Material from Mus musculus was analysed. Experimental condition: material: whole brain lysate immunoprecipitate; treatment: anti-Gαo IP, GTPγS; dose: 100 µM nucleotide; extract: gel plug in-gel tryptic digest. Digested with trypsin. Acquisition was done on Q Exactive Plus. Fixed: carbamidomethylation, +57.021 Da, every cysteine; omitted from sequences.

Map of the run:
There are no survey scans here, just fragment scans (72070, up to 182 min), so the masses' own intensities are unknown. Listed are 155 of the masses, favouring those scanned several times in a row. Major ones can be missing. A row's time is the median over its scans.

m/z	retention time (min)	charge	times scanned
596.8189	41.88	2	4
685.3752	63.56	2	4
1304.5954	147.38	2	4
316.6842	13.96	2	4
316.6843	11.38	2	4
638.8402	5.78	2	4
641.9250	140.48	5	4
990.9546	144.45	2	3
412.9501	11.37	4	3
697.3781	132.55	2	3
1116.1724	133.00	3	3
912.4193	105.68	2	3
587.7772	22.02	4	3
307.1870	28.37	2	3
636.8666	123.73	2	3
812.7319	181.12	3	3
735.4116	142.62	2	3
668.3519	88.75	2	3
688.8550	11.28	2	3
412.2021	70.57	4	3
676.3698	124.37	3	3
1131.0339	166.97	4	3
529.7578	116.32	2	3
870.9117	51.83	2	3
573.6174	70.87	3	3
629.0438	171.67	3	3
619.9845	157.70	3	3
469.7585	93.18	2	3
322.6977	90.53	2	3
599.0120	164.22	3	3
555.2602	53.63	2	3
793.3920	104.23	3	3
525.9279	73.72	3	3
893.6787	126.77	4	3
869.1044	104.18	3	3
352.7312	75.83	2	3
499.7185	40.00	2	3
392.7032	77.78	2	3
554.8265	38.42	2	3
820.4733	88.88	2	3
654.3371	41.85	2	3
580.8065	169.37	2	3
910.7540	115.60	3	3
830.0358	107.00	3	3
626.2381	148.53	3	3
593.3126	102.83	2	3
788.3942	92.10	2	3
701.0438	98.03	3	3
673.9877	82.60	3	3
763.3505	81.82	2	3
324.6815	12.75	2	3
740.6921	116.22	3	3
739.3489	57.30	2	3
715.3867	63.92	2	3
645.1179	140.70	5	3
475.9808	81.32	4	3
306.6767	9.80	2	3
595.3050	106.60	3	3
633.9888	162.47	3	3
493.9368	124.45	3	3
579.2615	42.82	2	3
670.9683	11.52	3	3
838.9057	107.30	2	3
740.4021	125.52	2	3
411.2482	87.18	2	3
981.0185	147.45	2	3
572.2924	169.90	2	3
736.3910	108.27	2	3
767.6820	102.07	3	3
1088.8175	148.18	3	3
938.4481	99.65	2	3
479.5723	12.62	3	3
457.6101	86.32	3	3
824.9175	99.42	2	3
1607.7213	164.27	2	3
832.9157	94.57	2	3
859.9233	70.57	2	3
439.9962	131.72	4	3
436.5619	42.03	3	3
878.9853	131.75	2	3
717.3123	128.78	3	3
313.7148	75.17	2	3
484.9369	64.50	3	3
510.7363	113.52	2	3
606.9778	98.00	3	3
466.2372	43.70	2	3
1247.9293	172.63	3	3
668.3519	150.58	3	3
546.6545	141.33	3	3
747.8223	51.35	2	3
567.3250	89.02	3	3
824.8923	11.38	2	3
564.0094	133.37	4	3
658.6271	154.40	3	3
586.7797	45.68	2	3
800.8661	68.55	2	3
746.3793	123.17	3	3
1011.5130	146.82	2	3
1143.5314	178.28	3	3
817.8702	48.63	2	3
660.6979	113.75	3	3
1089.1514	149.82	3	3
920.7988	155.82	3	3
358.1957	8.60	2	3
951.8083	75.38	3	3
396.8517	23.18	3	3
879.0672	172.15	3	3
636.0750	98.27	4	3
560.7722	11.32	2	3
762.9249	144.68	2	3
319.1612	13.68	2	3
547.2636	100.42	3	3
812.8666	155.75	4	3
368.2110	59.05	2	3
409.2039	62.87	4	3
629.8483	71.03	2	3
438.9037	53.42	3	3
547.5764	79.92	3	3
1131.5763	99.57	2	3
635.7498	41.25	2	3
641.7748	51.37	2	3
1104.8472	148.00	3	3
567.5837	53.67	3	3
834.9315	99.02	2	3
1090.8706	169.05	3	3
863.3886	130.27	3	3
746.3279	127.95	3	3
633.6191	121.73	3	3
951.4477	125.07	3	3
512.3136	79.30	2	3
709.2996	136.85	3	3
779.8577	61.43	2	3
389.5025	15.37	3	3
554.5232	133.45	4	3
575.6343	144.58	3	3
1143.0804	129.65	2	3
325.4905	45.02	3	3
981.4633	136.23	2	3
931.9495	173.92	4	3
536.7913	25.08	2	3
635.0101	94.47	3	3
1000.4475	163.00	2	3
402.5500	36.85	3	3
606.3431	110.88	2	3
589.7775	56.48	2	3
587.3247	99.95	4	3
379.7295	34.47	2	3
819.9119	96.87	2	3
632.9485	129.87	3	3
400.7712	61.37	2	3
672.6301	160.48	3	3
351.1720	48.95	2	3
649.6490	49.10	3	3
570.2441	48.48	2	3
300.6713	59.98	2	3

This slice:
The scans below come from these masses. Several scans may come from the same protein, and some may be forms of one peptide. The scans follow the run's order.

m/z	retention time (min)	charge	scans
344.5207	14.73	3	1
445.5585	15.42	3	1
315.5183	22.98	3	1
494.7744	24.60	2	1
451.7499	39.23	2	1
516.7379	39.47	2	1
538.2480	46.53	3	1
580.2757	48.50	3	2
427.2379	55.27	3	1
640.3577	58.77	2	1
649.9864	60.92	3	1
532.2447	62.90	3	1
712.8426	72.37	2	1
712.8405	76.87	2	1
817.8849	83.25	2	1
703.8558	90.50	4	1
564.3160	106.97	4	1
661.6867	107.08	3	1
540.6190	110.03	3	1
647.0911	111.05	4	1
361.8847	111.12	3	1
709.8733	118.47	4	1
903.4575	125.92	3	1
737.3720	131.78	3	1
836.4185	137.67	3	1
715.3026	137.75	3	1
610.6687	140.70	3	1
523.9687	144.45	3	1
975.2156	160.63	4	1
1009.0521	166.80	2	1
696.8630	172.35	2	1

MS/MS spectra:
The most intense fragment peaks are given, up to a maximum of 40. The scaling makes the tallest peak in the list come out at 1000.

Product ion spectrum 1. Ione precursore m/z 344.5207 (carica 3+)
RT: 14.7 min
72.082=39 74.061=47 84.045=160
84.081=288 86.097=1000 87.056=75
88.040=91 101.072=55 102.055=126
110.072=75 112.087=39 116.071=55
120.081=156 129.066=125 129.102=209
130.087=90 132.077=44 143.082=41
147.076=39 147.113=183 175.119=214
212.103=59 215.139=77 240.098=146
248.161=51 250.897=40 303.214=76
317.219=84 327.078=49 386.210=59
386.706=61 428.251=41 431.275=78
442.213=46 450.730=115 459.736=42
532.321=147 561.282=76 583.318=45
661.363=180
Ions assigned:
- 175.12: y1 +R
- 303.21: y2 +K
- 431.28: y3 +Q
- 532.32: y4 +T
- 661.36: y5 +E
- 459.74: y7^2 +EQ
- 386.21: y6-18^2
- 386.71: y6-17^2
- 450.73: y7-18^2
- 215.14: a2
- 74.06: imm. T
- 84.05: imm. E-18
- 84.08: imm. K-17
- 86.10: imm. L/I
- 101.07: imm. Q
- 102.06: imm. E
- 112.09: imm. R-17
Match: IEQETQKR (99%)
Protein: Rho-associated protein kinase 2 (Rock2, P70336)

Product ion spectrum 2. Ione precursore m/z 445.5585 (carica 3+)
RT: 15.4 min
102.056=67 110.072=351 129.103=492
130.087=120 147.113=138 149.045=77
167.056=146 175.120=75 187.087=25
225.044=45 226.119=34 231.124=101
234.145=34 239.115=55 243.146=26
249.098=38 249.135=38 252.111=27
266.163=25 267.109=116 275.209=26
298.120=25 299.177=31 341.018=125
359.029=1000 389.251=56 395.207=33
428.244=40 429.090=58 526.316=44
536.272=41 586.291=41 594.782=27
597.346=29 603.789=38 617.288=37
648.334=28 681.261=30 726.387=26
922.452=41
Ions assigned:
- 147.11: y1 +K
- 275.21: y2 +K
- 603.79: y9^2
- 594.78: b9^2
- 129.10: y1-18
- 130.09: y1-17
- 110.07: imm. H
Match: KTHQYNQCKK (50%)
Protein: Predicted gene, OTTMUSG00000016325 (Gm14325, Q569M1), if the peptide is right

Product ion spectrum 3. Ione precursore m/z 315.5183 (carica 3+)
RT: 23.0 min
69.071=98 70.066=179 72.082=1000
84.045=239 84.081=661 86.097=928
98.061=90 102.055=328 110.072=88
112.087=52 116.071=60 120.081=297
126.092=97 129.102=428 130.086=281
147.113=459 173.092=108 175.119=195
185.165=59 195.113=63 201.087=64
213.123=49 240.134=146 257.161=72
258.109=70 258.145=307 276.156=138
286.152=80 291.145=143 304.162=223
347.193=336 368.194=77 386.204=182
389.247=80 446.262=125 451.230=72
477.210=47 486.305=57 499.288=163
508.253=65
Ions assigned:
- 147.11: y1 +K
- 276.16: y2 +E
- 347.19: y3 +A
- 446.26: y4 +V
- 257.16: b2 +KQ
- 386.20: b3 +E
- 499.29: b4 +I
- 129.10: y1-18
- 130.09: y1-17
- 258.15: y2-18
- 240.13: b2-17
- 120.08: b2-18^2
- 368.19: b3-18
- 173.09: internal-AE-28
- 201.09: internal-AE
- 258.11: internal-QE
- 72.08: imm. V
- 84.05: imm. E-18
- 84.08: imm. K-17
- 86.10: imm. L/I
- 102.06: imm. E
Match: KQEIVAEK (99%)
Protein: Coronin-1C (Coro1c, Q9WUM4)

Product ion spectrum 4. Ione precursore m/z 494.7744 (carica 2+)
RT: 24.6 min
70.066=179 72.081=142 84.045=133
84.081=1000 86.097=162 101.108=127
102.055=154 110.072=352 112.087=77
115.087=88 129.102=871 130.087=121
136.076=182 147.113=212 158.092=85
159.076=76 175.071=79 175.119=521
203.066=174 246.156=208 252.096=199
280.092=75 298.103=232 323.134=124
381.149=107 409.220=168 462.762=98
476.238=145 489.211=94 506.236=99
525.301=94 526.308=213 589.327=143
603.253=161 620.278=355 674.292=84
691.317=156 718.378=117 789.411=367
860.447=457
Ions assigned:
- 175.12: y1 +R
- 246.16: y2 +A
- 589.33: y5 +LET
- 718.38: y6 +E
- 789.41: y7 +A
- 860.45: y8 +A
- 158.09: y1-17
- 101.11: a1
- 84.05: imm. E-18
- 84.08: imm. K-17
- 86.10: imm. L/I
- 102.06: imm. E
- 112.09: imm. R-17
Match: KAAELETAR (99%)
Protein: F-box only protein 41 (Fbxo41, Q6NS60)

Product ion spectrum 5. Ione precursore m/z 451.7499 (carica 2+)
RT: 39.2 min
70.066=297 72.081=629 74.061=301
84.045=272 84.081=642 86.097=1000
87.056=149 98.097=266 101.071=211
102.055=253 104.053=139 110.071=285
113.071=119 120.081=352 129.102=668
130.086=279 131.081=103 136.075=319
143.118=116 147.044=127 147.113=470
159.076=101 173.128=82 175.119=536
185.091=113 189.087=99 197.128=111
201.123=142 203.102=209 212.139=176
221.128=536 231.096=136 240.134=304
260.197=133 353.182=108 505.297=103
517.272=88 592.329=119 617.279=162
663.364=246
Ions assigned:
- 147.11: y1 +K
- 260.20: y2 +L
- 505.30: y5 +ASS
- 592.33: y6 +S
- 663.36: y7 +A
- 240.13: b2 +[Delta:H(2)C(2)]-VN
- 129.10: y1-18
- 130.09: y1-17
- 98.10: a1
- 212.14: a2
- 72.08: imm. V
- 84.08: imm. K-17
- 86.10: imm. L/I
- 87.06: imm. N
Match: [Delta:H(2)C(2)]-VNASASSLK (90%)
Protein: Fascin (Fscn1, Q61553)

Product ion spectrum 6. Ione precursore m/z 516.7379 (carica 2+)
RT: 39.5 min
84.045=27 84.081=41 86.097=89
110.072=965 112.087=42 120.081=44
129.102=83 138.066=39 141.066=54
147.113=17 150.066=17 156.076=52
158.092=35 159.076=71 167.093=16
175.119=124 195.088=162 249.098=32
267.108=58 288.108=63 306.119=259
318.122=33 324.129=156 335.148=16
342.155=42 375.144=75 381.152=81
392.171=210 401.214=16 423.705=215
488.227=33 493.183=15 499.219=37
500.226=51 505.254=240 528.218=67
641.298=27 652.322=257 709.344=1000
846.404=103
Ions assigned:
- 175.12: y1 +R
- 335.15: y2 +C
- 392.17: y3 +G
- 505.25: y4 +I
- 652.32: y5 +F
- 709.34: y6 +G
- 846.40: y7 +H
- 423.71: y7^2
- 488.23: y8^2 +E
- 324.13: b3 +GEH
- 381.15: b4 +G
- 528.22: b5 +F
- 641.30: b6 +I
- 158.09: y1-17
- 318.12: y2-17
- 375.14: y3-17
- 306.12: b3-18
- 159.08: a2
- 500.23: a5
- 167.09: internal-HG-28
- 195.09: internal-HG
- 249.10: internal-EH-18
- 267.11: internal-EH
- 342.16: internal-HGF
- 84.05: imm. E-18
- 86.10: imm. L/I
- 110.07: imm. H
- 112.09: imm. R-17
- 120.08: imm. F
Match: GEHGFIGCR (99%)
Protein: Fascin (Fscn1, Q61553)

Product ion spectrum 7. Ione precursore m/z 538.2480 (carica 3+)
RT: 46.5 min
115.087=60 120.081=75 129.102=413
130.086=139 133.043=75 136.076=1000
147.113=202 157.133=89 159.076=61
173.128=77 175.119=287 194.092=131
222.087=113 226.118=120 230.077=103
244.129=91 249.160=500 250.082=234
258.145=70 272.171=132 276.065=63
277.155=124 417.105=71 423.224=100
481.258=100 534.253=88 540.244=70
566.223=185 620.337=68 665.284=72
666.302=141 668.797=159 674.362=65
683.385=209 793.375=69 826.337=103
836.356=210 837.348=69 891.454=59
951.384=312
Ions assigned:
- 175.12: y1 +R
- 836.36: y7
- 951.38: y8 +D
- 540.24: y9^2 +K
- 668.80: y12^2 +AAD
- 277.16: b2 +YL
- 534.25: b5 +AAD
- 249.16: a2
- 244.13: internal-DK
- 133.04: imm. C(cam)
- 136.08: imm. Y
Match: YLAADKDGN[Deamidated]VTCER (35%)
Protein: Fascin (Fscn1, Q61553), if the peptide is right

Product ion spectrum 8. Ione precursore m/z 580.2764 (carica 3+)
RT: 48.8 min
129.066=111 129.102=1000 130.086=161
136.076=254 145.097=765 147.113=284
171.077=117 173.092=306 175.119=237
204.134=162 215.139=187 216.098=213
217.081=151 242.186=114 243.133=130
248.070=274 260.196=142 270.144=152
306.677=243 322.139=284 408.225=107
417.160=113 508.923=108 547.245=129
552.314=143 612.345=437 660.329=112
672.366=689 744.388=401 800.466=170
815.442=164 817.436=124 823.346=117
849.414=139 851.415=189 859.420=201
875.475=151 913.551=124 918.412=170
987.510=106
Ions assigned: no assignments
Match: unassigned

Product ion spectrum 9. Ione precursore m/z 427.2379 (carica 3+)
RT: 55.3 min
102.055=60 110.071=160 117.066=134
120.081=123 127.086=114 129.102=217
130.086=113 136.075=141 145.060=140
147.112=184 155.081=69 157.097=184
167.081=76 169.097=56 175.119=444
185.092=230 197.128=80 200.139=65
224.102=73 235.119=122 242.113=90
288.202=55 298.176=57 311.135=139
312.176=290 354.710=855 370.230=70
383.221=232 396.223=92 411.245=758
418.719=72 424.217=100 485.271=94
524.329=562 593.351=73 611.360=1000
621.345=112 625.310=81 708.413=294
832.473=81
Ions assigned:
- 147.11: y1 +K
- 832.47: y8
- 485.27: y9^2 +H
- 129.10: y1-18
- 130.09: y1-17
- 102.06: imm. E
- 110.07: imm. H
Match: VNPHLEAGTLTK (90%)
Protein: Neuralized-like protein 4 (Neurl4, Q5NCX5)

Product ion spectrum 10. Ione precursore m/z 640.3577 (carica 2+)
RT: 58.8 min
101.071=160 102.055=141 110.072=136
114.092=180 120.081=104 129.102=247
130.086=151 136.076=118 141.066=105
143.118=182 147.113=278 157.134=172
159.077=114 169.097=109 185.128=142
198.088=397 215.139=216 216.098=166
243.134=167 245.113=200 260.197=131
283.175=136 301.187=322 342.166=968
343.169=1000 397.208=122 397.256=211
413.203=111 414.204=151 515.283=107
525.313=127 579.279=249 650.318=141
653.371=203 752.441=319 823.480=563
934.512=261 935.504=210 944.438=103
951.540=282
Ions assigned:
- 147.11: y1 +K
- 260.20: y2 +I
- 397.26: y3 +H
- 525.31: y4 +Q
- 653.37: y5 +Q
- 752.44: y6 +V
- 823.48: y7 +A
- 951.54: y8 +Q
- 159.08: b2 +GT
- 216.10: b3 +G
- 129.10: y1-18
- 130.09: y1-17
- 934.51: y8-17
- 141.07: b2-18
- 198.09: b3-18
- 101.07: imm. Q
- 110.07: imm. H
Match: GTGLQAVQQHIK (99%)
Protein: Spectrin beta chain (Sptbn4, E9PX29)

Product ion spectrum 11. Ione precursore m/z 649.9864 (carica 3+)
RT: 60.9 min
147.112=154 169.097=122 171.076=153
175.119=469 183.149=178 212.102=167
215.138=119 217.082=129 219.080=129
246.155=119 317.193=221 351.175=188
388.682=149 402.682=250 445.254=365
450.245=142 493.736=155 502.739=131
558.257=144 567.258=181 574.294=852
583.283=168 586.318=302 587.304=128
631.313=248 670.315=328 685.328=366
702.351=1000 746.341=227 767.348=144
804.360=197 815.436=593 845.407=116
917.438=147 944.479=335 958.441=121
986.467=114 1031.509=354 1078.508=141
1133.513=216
Ions assigned:
- 175.12: y1 +R
- 246.16: y2 +A
- 317.19: y3 +A
- 445.25: y4 +Q
- 574.29: y5 +E
- 702.35: y6 +Q
- 815.44: y7 +L
- 944.48: y8 +E
- 1031.51: y9 +S
- 351.18: b3 +VNH
- 450.25: b4 +V
- 587.30: b5 +H
- 804.36: b7 +GC
- 402.68: b7^2
- 917.44: b8 +L
- 502.74: b9^2 +S
- 1133.51: b10 +E
- 567.26: b10^2
- 685.33: y6-17
- 986.47: b9-18
- 493.74: b9-18^2
- 558.26: b10-18^2
- 217.08: internal-SE
Match: VNHVHGCLSELQEQAAR (99%)
Protein: Spectrin beta chain (Sptbn4, E9PX29)

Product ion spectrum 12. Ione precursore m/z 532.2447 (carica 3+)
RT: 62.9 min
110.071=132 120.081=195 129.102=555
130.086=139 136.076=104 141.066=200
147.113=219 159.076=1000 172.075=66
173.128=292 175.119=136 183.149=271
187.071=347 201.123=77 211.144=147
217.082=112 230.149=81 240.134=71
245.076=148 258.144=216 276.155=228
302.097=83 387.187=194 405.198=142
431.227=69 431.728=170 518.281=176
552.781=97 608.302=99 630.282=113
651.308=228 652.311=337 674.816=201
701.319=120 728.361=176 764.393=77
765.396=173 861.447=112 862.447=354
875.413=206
Ions assigned: no assignments
Match: no peptide assigned

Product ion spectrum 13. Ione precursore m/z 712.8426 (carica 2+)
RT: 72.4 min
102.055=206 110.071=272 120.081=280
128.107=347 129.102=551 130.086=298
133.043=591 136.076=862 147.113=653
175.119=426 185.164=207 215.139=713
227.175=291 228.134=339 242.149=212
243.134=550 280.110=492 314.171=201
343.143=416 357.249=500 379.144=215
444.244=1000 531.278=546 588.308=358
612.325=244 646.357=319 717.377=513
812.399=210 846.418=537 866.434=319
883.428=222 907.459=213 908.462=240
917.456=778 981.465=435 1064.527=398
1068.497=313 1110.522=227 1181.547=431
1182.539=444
Ions assigned:
- 147.11: y1 +K
- 444.24: y4 +PAE
- 531.28: y5 +S
- 717.38: y7 +SV
- 846.42: y8 +Q[Deamidated]
- 917.46: y9 +A
- 1064.53: y10 +F
- 129.10: y1-18
- 130.09: y1-17
- 343.14: b3-18
- 379.14: internal-CFA
- 102.06: imm. E
- 120.08: imm. F
- 133.04: imm. C(cam)
Match: LSCFAQ[Deamidated]SVSPAEK (99%)
Protein: Fascin (Fscn1, Q61553)

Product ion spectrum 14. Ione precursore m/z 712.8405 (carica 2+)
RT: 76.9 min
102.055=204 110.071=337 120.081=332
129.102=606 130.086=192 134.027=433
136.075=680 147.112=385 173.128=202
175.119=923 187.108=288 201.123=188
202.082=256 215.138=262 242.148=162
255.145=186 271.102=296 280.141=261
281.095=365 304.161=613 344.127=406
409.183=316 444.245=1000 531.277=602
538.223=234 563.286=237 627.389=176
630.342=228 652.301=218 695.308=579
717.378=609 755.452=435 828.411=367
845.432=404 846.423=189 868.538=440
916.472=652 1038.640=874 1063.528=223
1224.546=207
Ions assigned:
- 147.11: y1 +K
- 444.25: y4 +PAE
- 531.28: y5 +S
- 630.34: y6 +V
- 717.38: y7 +S
- 845.43: y8 +Q
- 916.47: y9 +A
- 1063.53: y10 +F
- 201.12: b2 +LS
- 129.10: y1-18
- 130.09: y1-17
- 828.41: y8-17
- 173.13: a2
- 102.06: imm. E
- 120.08: imm. F
Match: LSCFAQSVSPAEK as its M+1 isotope (60%)
Protein: Fascin (Fscn1, Q61553), if the peptide is right

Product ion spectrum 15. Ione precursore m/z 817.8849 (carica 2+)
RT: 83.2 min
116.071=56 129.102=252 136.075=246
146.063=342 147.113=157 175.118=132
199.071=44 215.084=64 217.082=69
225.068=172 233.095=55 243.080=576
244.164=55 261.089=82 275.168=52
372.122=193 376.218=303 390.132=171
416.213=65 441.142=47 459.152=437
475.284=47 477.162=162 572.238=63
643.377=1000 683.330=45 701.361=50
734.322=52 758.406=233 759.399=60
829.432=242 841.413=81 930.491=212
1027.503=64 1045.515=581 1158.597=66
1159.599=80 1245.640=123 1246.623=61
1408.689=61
Ions assigned:
- 147.11: y1 +K
- 275.17: y3 +GA
- 376.22: y4 +T
- 475.28: y5 +V
- 643.38: y7 +PA
- 758.41: y8 +D
- 829.43: y9 +A
- 930.49: y10 +T
- 1045.52: y11 +D
- 1158.60: y12 +L
- 1245.64: y13 +S
- 261.09: b2 +[Delta:H(2)C(2)]-M[Oxidation]S
- 390.13: b3 +E
- 477.16: b4 +S
- 129.10: y1-18
- 1027.50: y11-18
- 243.08: b2-18
- 372.12: b3-18
- 459.15: b4-18
- 572.24: b5-18
- 146.06: a1
- 233.10: a2
- 199.07: internal-SE-18
- 217.08: internal-SE
- 1159.60: y12+i
Match: [Delta:H(2)C(2)]-M[Oxidation]SESLDTADPAVTGAK (90%)
Protein: Ras-related protein Rab-3A (Rab3a, P63011)

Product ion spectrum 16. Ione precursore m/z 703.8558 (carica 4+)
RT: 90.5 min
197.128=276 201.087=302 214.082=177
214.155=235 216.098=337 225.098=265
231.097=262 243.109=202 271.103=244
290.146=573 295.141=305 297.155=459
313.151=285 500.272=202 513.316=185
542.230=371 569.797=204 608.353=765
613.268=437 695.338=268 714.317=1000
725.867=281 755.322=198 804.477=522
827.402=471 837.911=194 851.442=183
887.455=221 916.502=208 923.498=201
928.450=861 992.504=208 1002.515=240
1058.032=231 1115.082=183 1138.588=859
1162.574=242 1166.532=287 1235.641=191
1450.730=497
Ions assigned:
- 290.15: y2 +DR
- 542.23: y4 +HD
- 613.27: y5 +A
- 714.32: y6 +T
- 827.40: y7 +I
- 928.45: y8 +T
- 569.80: y10^2 +PL
- 1450.73: y13 +PSQ
- 725.87: y13^2
- 887.46: y16^2 +VSH
- 1058.03: y19^2 +NQV
- 1138.59: b12
- 837.91: b17^2
- 992.50: y18-17^2
- 214.08: b3-18
- 271.10: b4-18
- 216.10: internal-SQ
- 225.10: internal-SH
- 243.11: internal-NQ
- 295.14: internal-PSQ-18
- 297.16: internal-PAQ
- 313.15: internal-PSQ
Match: GSSGPAQINQVVSHPSQPLTITAHDDR (90%)
Protein: Striatin-4 (Strn4, P58404)

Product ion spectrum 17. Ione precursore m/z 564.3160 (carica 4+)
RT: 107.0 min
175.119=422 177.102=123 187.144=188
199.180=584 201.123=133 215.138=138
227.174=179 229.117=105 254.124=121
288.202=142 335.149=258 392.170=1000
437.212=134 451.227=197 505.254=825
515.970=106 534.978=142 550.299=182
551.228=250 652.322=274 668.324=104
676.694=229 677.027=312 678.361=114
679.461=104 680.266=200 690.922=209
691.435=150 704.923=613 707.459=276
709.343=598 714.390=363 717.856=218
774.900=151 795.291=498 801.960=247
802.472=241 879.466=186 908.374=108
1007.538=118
Compared with scan 6, the neutral mass is about 1221.77 Da heavier. The peaks in common include that scan's y1, y2, y3, y4, y5 and y6.
Ions assigned:
- 175.12: y1 +R
- 335.15: y2 +C
- 392.17: y3 +G
- 505.25: y4 +I
- 652.32: y5 +F
- 709.34: y6 +G
- 668.32: y11^2
- 717.86: y12^2 +V
- 879.47: y15^2 +PII
- 676.69: y17^3 +NR
- 714.39: y18^3 +I
- 227.17: b2 +LI
- 707.46: b6
- 704.92: b12^2
- 515.97: b13^3 +H
- 801.96: b14^2 +G
- 534.98: b14^3
- 199.18: a2
- 679.46: a6
- 677.03: y17^3+i
Match: LINRPIIVFRGEHGFIGCR (99%)
Protein: Fascin (Fscn1, Q61553)

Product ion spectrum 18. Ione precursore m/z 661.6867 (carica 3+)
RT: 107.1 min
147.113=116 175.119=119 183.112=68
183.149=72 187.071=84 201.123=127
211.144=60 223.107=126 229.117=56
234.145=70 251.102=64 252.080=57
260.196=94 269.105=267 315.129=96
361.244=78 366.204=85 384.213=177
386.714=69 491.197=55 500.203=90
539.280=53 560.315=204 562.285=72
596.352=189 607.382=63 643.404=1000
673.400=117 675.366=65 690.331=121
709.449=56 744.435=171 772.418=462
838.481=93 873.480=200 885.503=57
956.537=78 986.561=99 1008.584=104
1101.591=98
Ions assigned:
- 147.11: y1 +K
- 234.15: y2 +S
- 562.29: y5 +EQA
- 675.37: y6 +L
- 772.42: y7 +P
- 386.71: y7^2
- 885.50: y8 +L
- 956.54: y9 +A
- 229.12: b2 +EV
- 201.12: a2
- 539.28: internal-PLEQA
Match: EVGELQAQTAALPLEQASK (90%)
Protein: Spectrin beta chain (Sptbn4, E9PX29)

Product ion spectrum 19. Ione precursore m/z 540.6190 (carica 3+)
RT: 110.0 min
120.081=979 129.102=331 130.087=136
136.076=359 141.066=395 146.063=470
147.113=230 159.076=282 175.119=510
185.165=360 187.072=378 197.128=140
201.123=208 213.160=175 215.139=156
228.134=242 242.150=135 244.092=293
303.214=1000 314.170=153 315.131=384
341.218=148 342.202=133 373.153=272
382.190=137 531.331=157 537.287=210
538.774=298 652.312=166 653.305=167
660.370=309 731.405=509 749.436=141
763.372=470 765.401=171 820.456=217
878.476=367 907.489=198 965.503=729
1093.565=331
Ions assigned:
- 175.12: y1 +R
- 303.21: y2 +K
- 531.33: y4 +LD
- 660.37: y5 +E
- 731.41: y6 +A
- 878.48: y7 +F
- 965.50: y8 +S
- 1093.57: y9 +Q
- 187.07: b2 +AD
- 315.13: b3 +Q
- 538.77: y9-17^2
- 159.08: a2
- 185.17: internal-LV-28
- 213.16: internal-LV
- 228.13: internal-VQ
- 242.15: internal-QL
- 244.09: internal-DQ
- 314.17: internal-AEL
- 341.22: internal-QLV
- 120.08: imm. F
Match: ADQLVQSFAELDKR (99%)
Protein: Spectrin beta chain (Sptbn4, E9PX29)

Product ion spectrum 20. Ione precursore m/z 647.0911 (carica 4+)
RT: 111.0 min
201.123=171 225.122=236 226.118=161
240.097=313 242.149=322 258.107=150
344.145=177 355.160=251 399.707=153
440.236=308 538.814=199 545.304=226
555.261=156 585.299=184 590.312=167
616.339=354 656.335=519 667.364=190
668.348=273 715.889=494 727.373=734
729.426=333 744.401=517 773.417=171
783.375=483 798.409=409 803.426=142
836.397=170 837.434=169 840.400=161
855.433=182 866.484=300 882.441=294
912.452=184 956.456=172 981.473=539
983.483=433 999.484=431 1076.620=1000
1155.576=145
Ions assigned:
- 545.30: y5
- 616.34: y6 +A
- 729.43: y7 +L
- 866.48: y8 +H
- 1076.62: y10 +PL
- 538.81: y10^2
- 667.36: y13^2 +GAE
- 715.89: y14^2 +P
- 744.40: y15^2 +G
- 585.30: b5
- 656.34: b6 +A
- 727.37: b7 +A
- 798.41: b8 +A
- 399.71: b8^2
- 855.43: b9 +G
- 912.45: b10 +G
- 999.48: b11 +S
- 1155.58: b13 +VG
- 981.47: b11-18
- 226.12: internal-PGA
- 240.10: internal-GAE-18
- 242.15: internal-LAG
- 258.11: internal-GAE
- 355.16: internal-PGAE
Match: RGEELAAAGGSVGPGAEPLHLAGLAER (99%)
Protein: Spectrin beta chain (Sptbn4, E9PX29)

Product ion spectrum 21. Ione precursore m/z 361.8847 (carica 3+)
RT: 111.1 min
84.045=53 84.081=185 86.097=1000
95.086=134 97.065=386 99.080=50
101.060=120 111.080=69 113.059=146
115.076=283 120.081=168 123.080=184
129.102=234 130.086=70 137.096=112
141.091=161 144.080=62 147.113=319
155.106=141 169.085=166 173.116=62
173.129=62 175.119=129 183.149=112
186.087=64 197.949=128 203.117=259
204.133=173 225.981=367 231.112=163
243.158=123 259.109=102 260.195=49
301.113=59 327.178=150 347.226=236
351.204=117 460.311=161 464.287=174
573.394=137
Ions assigned:
- 147.11: y1 +K
- 260.20: y2 +L
- 347.23: y3 +S
- 460.31: y4 +I
- 573.39: y5 +L
- 186.09: b2 +NA
- 301.11: b3 +D
- 129.10: y1-18
- 130.09: y1-17
- 84.08: imm. K-17
- 86.10: imm. L/I
Match: NADPILISLK (99%)
Protein: Coronin-1C (Coro1c, Q9WUM4)

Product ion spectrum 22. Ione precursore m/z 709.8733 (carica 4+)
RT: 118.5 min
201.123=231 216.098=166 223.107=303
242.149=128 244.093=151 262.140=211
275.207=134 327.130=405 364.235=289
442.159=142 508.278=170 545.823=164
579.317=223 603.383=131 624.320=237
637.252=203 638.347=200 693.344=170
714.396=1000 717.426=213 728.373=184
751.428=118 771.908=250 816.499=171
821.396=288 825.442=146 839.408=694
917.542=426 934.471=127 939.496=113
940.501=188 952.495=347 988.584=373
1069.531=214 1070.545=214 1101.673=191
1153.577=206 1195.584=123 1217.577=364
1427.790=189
Ions assigned:
- 275.21: y2 +KK
- 603.38: y5 +SQL
- 717.43: y6 +N
- 816.50: y7 +V
- 917.54: y8 +T
- 988.58: y9 +A
- 1101.67: y10 +L
- 1427.79: y14
- 714.40: y14^2
- 771.91: y15^2 +D
- 364.24: b3 +LLH
- 624.32: b5 +ME
- 839.41: b7 +SQ
- 952.50: b8 +L
- 1195.58: b10 +QD
- 693.34: b6-18
- 821.40: b7-18
- 934.47: b8-18
- 201.12: internal-TV
- 216.10: internal-SQ
- 242.15: internal-QL
- 244.09: internal-QD
- 327.13: internal-DPGG
Match: LLHMESQLQDVDPGGDLATVNSQLKK (90%)
Protein: Spectrin beta chain (Sptbn4, E9PX29)

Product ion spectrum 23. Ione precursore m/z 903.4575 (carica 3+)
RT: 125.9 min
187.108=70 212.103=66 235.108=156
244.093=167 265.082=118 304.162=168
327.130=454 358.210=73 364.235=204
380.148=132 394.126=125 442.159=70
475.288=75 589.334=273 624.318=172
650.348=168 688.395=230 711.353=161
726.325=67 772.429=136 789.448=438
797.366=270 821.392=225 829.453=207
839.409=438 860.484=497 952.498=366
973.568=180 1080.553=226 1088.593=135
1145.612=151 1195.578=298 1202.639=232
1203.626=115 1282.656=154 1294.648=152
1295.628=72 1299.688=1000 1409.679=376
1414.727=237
Compared with scan 22, this peptide measures about 128.11 Da lighter. Recurring here: scan 22's b3, b5, b7, b8 and b10. Shifted by that mass, divided by the ion's charge: that scan's y7 to 688.40 (y6 here), y9 to 860.48 (y8 here), y10 to 973.57 (y9 here), y14 to 1299.69 (y13 here), y14^2 to 650.35 (y13^2 here).
Ions assigned:
- 475.29: y4
- 589.33: y5 +N
- 688.40: y6 +V
- 789.45: y7 +T
- 860.48: y8 +A
- 973.57: y9 +L
- 1088.59: y10 +D
- 1145.61: y11 +G
- 1202.64: y12 +G
- 1299.69: y13 +P
- 650.35: y13^2
- 1414.73: y14 +D
- 364.24: b3 +LLH
- 624.32: b5 +ME
- 711.35: b6 +S
- 839.41: b7 +Q
- 952.50: b8 +L
- 1080.55: b9 +Q
- 1195.58: b10 +D
- 1294.65: b11 +V
- 1409.68: b12 +D
- 1282.66: y13-17
- 821.39: b7-18
- 212.10: internal-PGG
- 244.09: internal-QD
- 327.13: internal-DPGG
Match: LLHMESQLQDVDPGGDLATVNSQLK (99%)
Protein: Spectrin beta chain (Sptbn4, E9PX29)

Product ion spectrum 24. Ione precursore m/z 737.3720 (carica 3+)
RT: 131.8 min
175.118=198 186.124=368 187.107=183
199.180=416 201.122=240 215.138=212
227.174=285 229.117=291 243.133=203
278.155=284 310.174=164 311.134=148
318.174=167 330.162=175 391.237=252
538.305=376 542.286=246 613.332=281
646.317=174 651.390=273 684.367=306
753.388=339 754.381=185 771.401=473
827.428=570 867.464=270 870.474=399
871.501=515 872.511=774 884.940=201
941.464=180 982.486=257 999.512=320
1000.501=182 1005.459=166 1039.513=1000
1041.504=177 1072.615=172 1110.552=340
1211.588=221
Ions assigned:
- 278.16: y2 +MK
- 391.24: y3 +L
- 538.31: y4 +F
- 651.39: y5 +L
- 867.46: y7 +SE
- 982.49: y8 +D
- 1039.51: y9 +G
- 1110.55: y10 +A
- 1211.59: y11 +T
- 1041.50: y20^2
- 613.33: b6
- 684.37: b7 +A
- 771.40: b8 +S
- 870.47: b9 +V
- 999.51: b10 +E
- 753.39: b8-18
- 187.11: internal-SV
- 201.12: internal-VE-28
- 215.14: internal-EL-28
- 229.12: internal-VE
- 243.13: internal-EL
Match: KN[Deamidated]GQLAASVETAGDSELFLMK (85%); else KNGQ[Deamidated]LAASVETAGDSELFLMK (10%)
Too few site-determining ions to place the modification firmly.
Protein: Fascin (Fscn1, Q61553)

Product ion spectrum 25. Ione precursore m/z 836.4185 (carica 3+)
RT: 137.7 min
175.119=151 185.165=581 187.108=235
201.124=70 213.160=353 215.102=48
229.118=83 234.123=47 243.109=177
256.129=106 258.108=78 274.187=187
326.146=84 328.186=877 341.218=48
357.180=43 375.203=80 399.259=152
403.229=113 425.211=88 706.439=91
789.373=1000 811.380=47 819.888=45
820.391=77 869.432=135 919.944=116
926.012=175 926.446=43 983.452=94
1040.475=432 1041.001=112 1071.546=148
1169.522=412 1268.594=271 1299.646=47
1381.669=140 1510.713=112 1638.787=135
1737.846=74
Ions assigned:
- 175.12: y1 +R
- 274.19: y2 +V
- 403.23: y3 +E
- 789.37: y7
- 983.45: y9 +GH
- 1040.48: y10 +G
- 1169.52: y11 +E
- 1268.59: y12 +V
- 1381.67: y13 +L
- 1510.71: y14 +E
- 1638.79: y15 +Q
- 819.89: y15^2
- 1737.85: y16 +V
- 869.43: y16^2
- 919.94: y17^2 +T
- 1041.00: y19^2 +NQ
- 213.16: b2 +VL
- 328.19: b3 +D
- 811.38: y15-17^2
- 185.17: a2
- 187.11: internal-DV-28
- 201.12: internal-TV
- 215.10: internal-DV
- 229.12: internal-LD
- 243.11: internal-NQ
- 258.11: internal-QE
- 820.39: y15^2+i
Match: VLDVNQTVQELVEGGHPSSDEVR (99%)
Protein: Spectrin beta chain (Sptbn4, E9PX29)

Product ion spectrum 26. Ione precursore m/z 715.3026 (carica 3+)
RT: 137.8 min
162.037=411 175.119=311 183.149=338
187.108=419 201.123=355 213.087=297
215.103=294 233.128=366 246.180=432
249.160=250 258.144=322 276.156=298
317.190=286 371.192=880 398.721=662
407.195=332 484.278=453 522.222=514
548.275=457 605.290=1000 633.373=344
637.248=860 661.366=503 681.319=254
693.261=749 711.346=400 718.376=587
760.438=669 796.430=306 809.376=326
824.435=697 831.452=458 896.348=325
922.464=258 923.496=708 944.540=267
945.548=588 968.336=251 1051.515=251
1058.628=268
Ions assigned: no assignments
Match: unassigned

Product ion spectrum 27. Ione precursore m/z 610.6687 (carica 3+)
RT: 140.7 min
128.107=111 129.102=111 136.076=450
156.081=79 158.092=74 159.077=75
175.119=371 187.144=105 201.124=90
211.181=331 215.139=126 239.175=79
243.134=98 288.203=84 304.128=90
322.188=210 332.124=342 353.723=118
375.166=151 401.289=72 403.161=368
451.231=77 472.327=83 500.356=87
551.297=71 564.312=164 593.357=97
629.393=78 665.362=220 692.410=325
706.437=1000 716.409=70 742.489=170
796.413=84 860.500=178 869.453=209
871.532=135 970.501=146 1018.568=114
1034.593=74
Ions assigned:
- 175.12: y1 +R
- 322.19: y2 +F
- 451.23: y3 +E
- 564.31: y4 +L
- 665.36: y5 +T
- 869.45: y7 +GF
- 970.50: y8 +T
- 796.41: y14^2
- 239.18: b2 +[Delta:H(2)C(2)]-LV
- 692.41: b6
- 860.50: b8 +PA
- 1018.57: b10 +TG
- 158.09: y1-17
- 211.18: a2
Match: [Delta:H(2)C(2)]-LVARPEPATGFTLEFR (85%)
Protein: Fascin (Fscn1, Q61553)

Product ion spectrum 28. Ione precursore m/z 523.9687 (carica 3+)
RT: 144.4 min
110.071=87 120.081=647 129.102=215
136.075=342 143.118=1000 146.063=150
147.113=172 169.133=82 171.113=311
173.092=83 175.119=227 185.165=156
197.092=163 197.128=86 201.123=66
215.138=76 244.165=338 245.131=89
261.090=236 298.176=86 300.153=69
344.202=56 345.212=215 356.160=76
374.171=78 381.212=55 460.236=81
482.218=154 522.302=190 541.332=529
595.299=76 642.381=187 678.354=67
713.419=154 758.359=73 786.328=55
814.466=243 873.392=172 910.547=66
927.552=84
Ions assigned:
- 147.11: y1 +K
- 244.17: y2 +P
- 345.21: y3 +T
- 541.33: y5 +PV
- 642.38: y6 +T
- 713.42: y7 +A
- 814.47: y8 +T
- 927.55: y9 +L
- 171.11: b2 +GL
- 300.15: b3 +E
- 129.10: y1-18
- 143.12: a2
- 169.13: internal-PV-28
- 173.09: internal-TA
- 197.13: internal-PV
- 201.12: internal-VT
- 215.14: internal-LT
- 245.13: internal-ML
- 261.09: internal-EM
- 298.18: internal-TPV
- 344.20: internal-MLV
- 374.17: internal-LEM
Match: GLEMLVLTATPVTPK (99%)
Protein: F-box only protein 41 (Fbxo41, Q6NS60)

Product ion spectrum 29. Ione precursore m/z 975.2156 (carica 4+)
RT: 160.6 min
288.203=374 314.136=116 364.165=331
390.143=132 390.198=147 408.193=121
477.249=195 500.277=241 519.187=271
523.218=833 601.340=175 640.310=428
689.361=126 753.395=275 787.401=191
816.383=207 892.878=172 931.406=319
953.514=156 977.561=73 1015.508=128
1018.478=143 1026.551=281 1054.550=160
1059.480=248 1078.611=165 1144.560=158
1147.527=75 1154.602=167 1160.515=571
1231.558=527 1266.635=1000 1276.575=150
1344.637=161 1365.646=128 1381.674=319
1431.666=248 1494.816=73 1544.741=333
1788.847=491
Ions assigned:
- 364.17: y3 +CGK
- 477.25: y4 +L
- 640.31: y5 +Y
- 753.40: y6 +I
- 953.51: y8 +SI
- 1054.55: y9 +T
- 1266.64: y11 +PD
- 1381.67: y12 +D
- 1544.74: y13 +Y
- 1788.85: y15 +PF
- 390.14: b3 +NM[Oxidation]Q
- 519.19: b4 +E
- 892.88: b16^2
- 314.14: internal-PDT
- 408.19: internal-PFY
- 523.22: internal-PFYD
Match: NM[Oxidation]QEPIALHEMDTSNGVLLPFYDPDTSIIYLCGK (90%)
Protein: Coronin-1C (Coro1c, Q9WUM4)
Likely co-fragmented peptide: KPTETQELVQQVLSLATQDSDNPDLR, charge 3, m/z 975.83; its peaks: y2 288.20, y7 816.38, y8 931.41, b9 1026.55, b10 1154.60, y10 1160.52, y11 1231.56, y12 1344.64, y13 1431.67, b13 1494.82

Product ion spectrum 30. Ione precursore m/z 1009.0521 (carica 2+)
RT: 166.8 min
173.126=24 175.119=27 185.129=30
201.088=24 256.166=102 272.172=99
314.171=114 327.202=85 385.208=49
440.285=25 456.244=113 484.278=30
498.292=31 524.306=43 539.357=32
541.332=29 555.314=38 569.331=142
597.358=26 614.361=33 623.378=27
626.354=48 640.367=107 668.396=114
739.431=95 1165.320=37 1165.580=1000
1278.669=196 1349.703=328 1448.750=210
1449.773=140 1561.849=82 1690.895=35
Ions assigned:
- 175.12: y1 +R
- 272.17: y2 +P
- 614.36: y5 +TLQ
- 1165.58: y9
- 1278.67: y10 +L
- 1349.70: y11 +A
- 1561.85: y13 +LV
- 1690.90: y14 +E
- 256.17: b3 +AAL
- 327.20: b4 +A
- 456.24: b5 +E
- 569.33: b6 +L
- 668.40: b7 +V
- 739.43: b8 +A
- 541.33: a6
- 185.13: internal-AL
- 201.09: internal-AE
- 314.17: internal-LAE
- 385.21: internal-ALAE
Match: AALAELVALPCFFTLQPR (99%)
Protein: Neurocan core protein (Ncan, P55066)

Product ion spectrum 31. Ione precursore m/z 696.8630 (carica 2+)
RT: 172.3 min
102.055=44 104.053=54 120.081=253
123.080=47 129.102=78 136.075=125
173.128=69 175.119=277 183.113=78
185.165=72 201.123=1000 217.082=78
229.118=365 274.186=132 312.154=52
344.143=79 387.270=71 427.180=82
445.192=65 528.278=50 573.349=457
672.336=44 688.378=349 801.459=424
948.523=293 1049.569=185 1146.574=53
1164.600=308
Ions assigned:
- 175.12: y1 +R
- 274.19: y2 +V
- 387.27: y3 +L
- 573.35: y4 +W
- 688.38: y5 +D
- 801.46: y6 +L
- 948.52: y7 +F
- 1049.57: y8 +T
- 1164.60: y9 +D
- 229.12: b2 +DL
- 344.14: b3 +D
- 445.19: b4 +T
- 427.18: b4-18
- 201.12: a2
- 217.08: internal-DT
- 528.28: internal-LDWL
- 120.08: imm. F
Match: DLDTFLDWLVR (99%)
Protein: Spectrin beta chain (Sptbn4, E9PX29)

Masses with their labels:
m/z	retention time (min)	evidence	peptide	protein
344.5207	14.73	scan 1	IEQETQKR	Rock2
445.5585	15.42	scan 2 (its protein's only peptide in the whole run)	KTHQYNQCKK (only a guess)	Predicted gene, OTTMUSG00000016325 (Q569M1), if the peptide is right (rests on one peptide)
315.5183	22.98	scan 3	KQEIVAEK	Coro1c
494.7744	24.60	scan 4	KAAELETAR	Fbxo41
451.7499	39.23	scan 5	[Delta:H(2)C(2)]-VNASASSLK	Fscn1
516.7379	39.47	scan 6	GEHGFIGCR	Fscn1
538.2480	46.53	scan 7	YLAADKDGN[Deamidated]VTCER (only a guess)	Fscn1, if the peptide is right
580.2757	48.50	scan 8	unknown	-
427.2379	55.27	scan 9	VNPHLEAGTLTK	Neurl4
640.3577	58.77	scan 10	GTGLQAVQQHIK	Sptbn4
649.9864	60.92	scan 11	VNHVHGCLSELQEQAAR	Sptbn4
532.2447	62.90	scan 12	unknown	-
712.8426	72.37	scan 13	LSCFAQ[Deamidated]SVSPAEK	Fscn1
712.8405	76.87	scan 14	LSCFAQSVSPAEK as its M+1 isotope (uncertain)	Fscn1, if the peptide is right
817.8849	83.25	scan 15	[Delta:H(2)C(2)]-M[Oxidation]SESLDTADPAVTGAK	Rab3a
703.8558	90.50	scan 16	GSSGPAQINQVVSHPSQPLTITAHDDR	Strn4
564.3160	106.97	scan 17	LINRPIIVFRGEHGFIGCR	Fscn1
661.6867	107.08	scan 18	EVGELQAQTAALPLEQASK	Sptbn4
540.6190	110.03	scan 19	ADQLVQSFAELDKR	Sptbn4
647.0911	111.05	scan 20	RGEELAAAGGSVGPGAEPLHLAGLAER	Sptbn4
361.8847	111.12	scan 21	NADPILISLK	Coro1c
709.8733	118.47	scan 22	LLHMESQLQDVDPGGDLATVNSQLKK	Sptbn4
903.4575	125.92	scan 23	LLHMESQLQDVDPGGDLATVNSQLK	Sptbn4
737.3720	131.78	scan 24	KN[Deamidated]GQLAASVETAGDSELFLMK (site uncertain)	Fscn1
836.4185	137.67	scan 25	VLDVNQTVQELVEGGHPSSDEVR	Sptbn4
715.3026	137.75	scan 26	unknown	-
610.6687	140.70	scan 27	[Delta:H(2)C(2)]-LVARPEPATGFTLEFR	Fscn1
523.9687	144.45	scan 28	GLEMLVLTATPVTPK	Fbxo41
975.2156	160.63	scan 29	NM[Oxidation]QEPIALHEMDTSNGVLLPFYDPDTSIIYLCGK	Coro1c
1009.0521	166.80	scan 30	AALAELVALPCFFTLQPR	Ncan
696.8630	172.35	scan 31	DLDTFLDWLVR	Sptbn4

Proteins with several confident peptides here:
- Scans 3, 21 and 29: 3 peptides of Coronin-1C (Coro1c, Q9WUM4). These scans cover residues 205-212, 252-285 and 382-391 of its 474 residues.
- Scans 4 and 28: 2 peptides of F-box only protein 41 (Fbxo41, Q6NS60). These scans cover residues 242-250 and 794-808 of its 873 residues.
- Scans 5, 6, 13, 17, 24 and 27: 6 peptides of Fascin (Fscn1, Q61553). These scans cover residues 33-41, 119-131, 202-217 and 359-398 of its 493 residues. Scans 7 and 14 may belong here too.
- Scans 10, 11, 18, 19, 20, 22, 23, 25 and 31: 9 peptides of Spectrin beta chain (Sptbn4, E9PX29). These scans cover residues 620-636, 717-743, 933-955, 1092-1102, 1408-1447, 1461-1479 and 1540-1551 of its 2561 residues.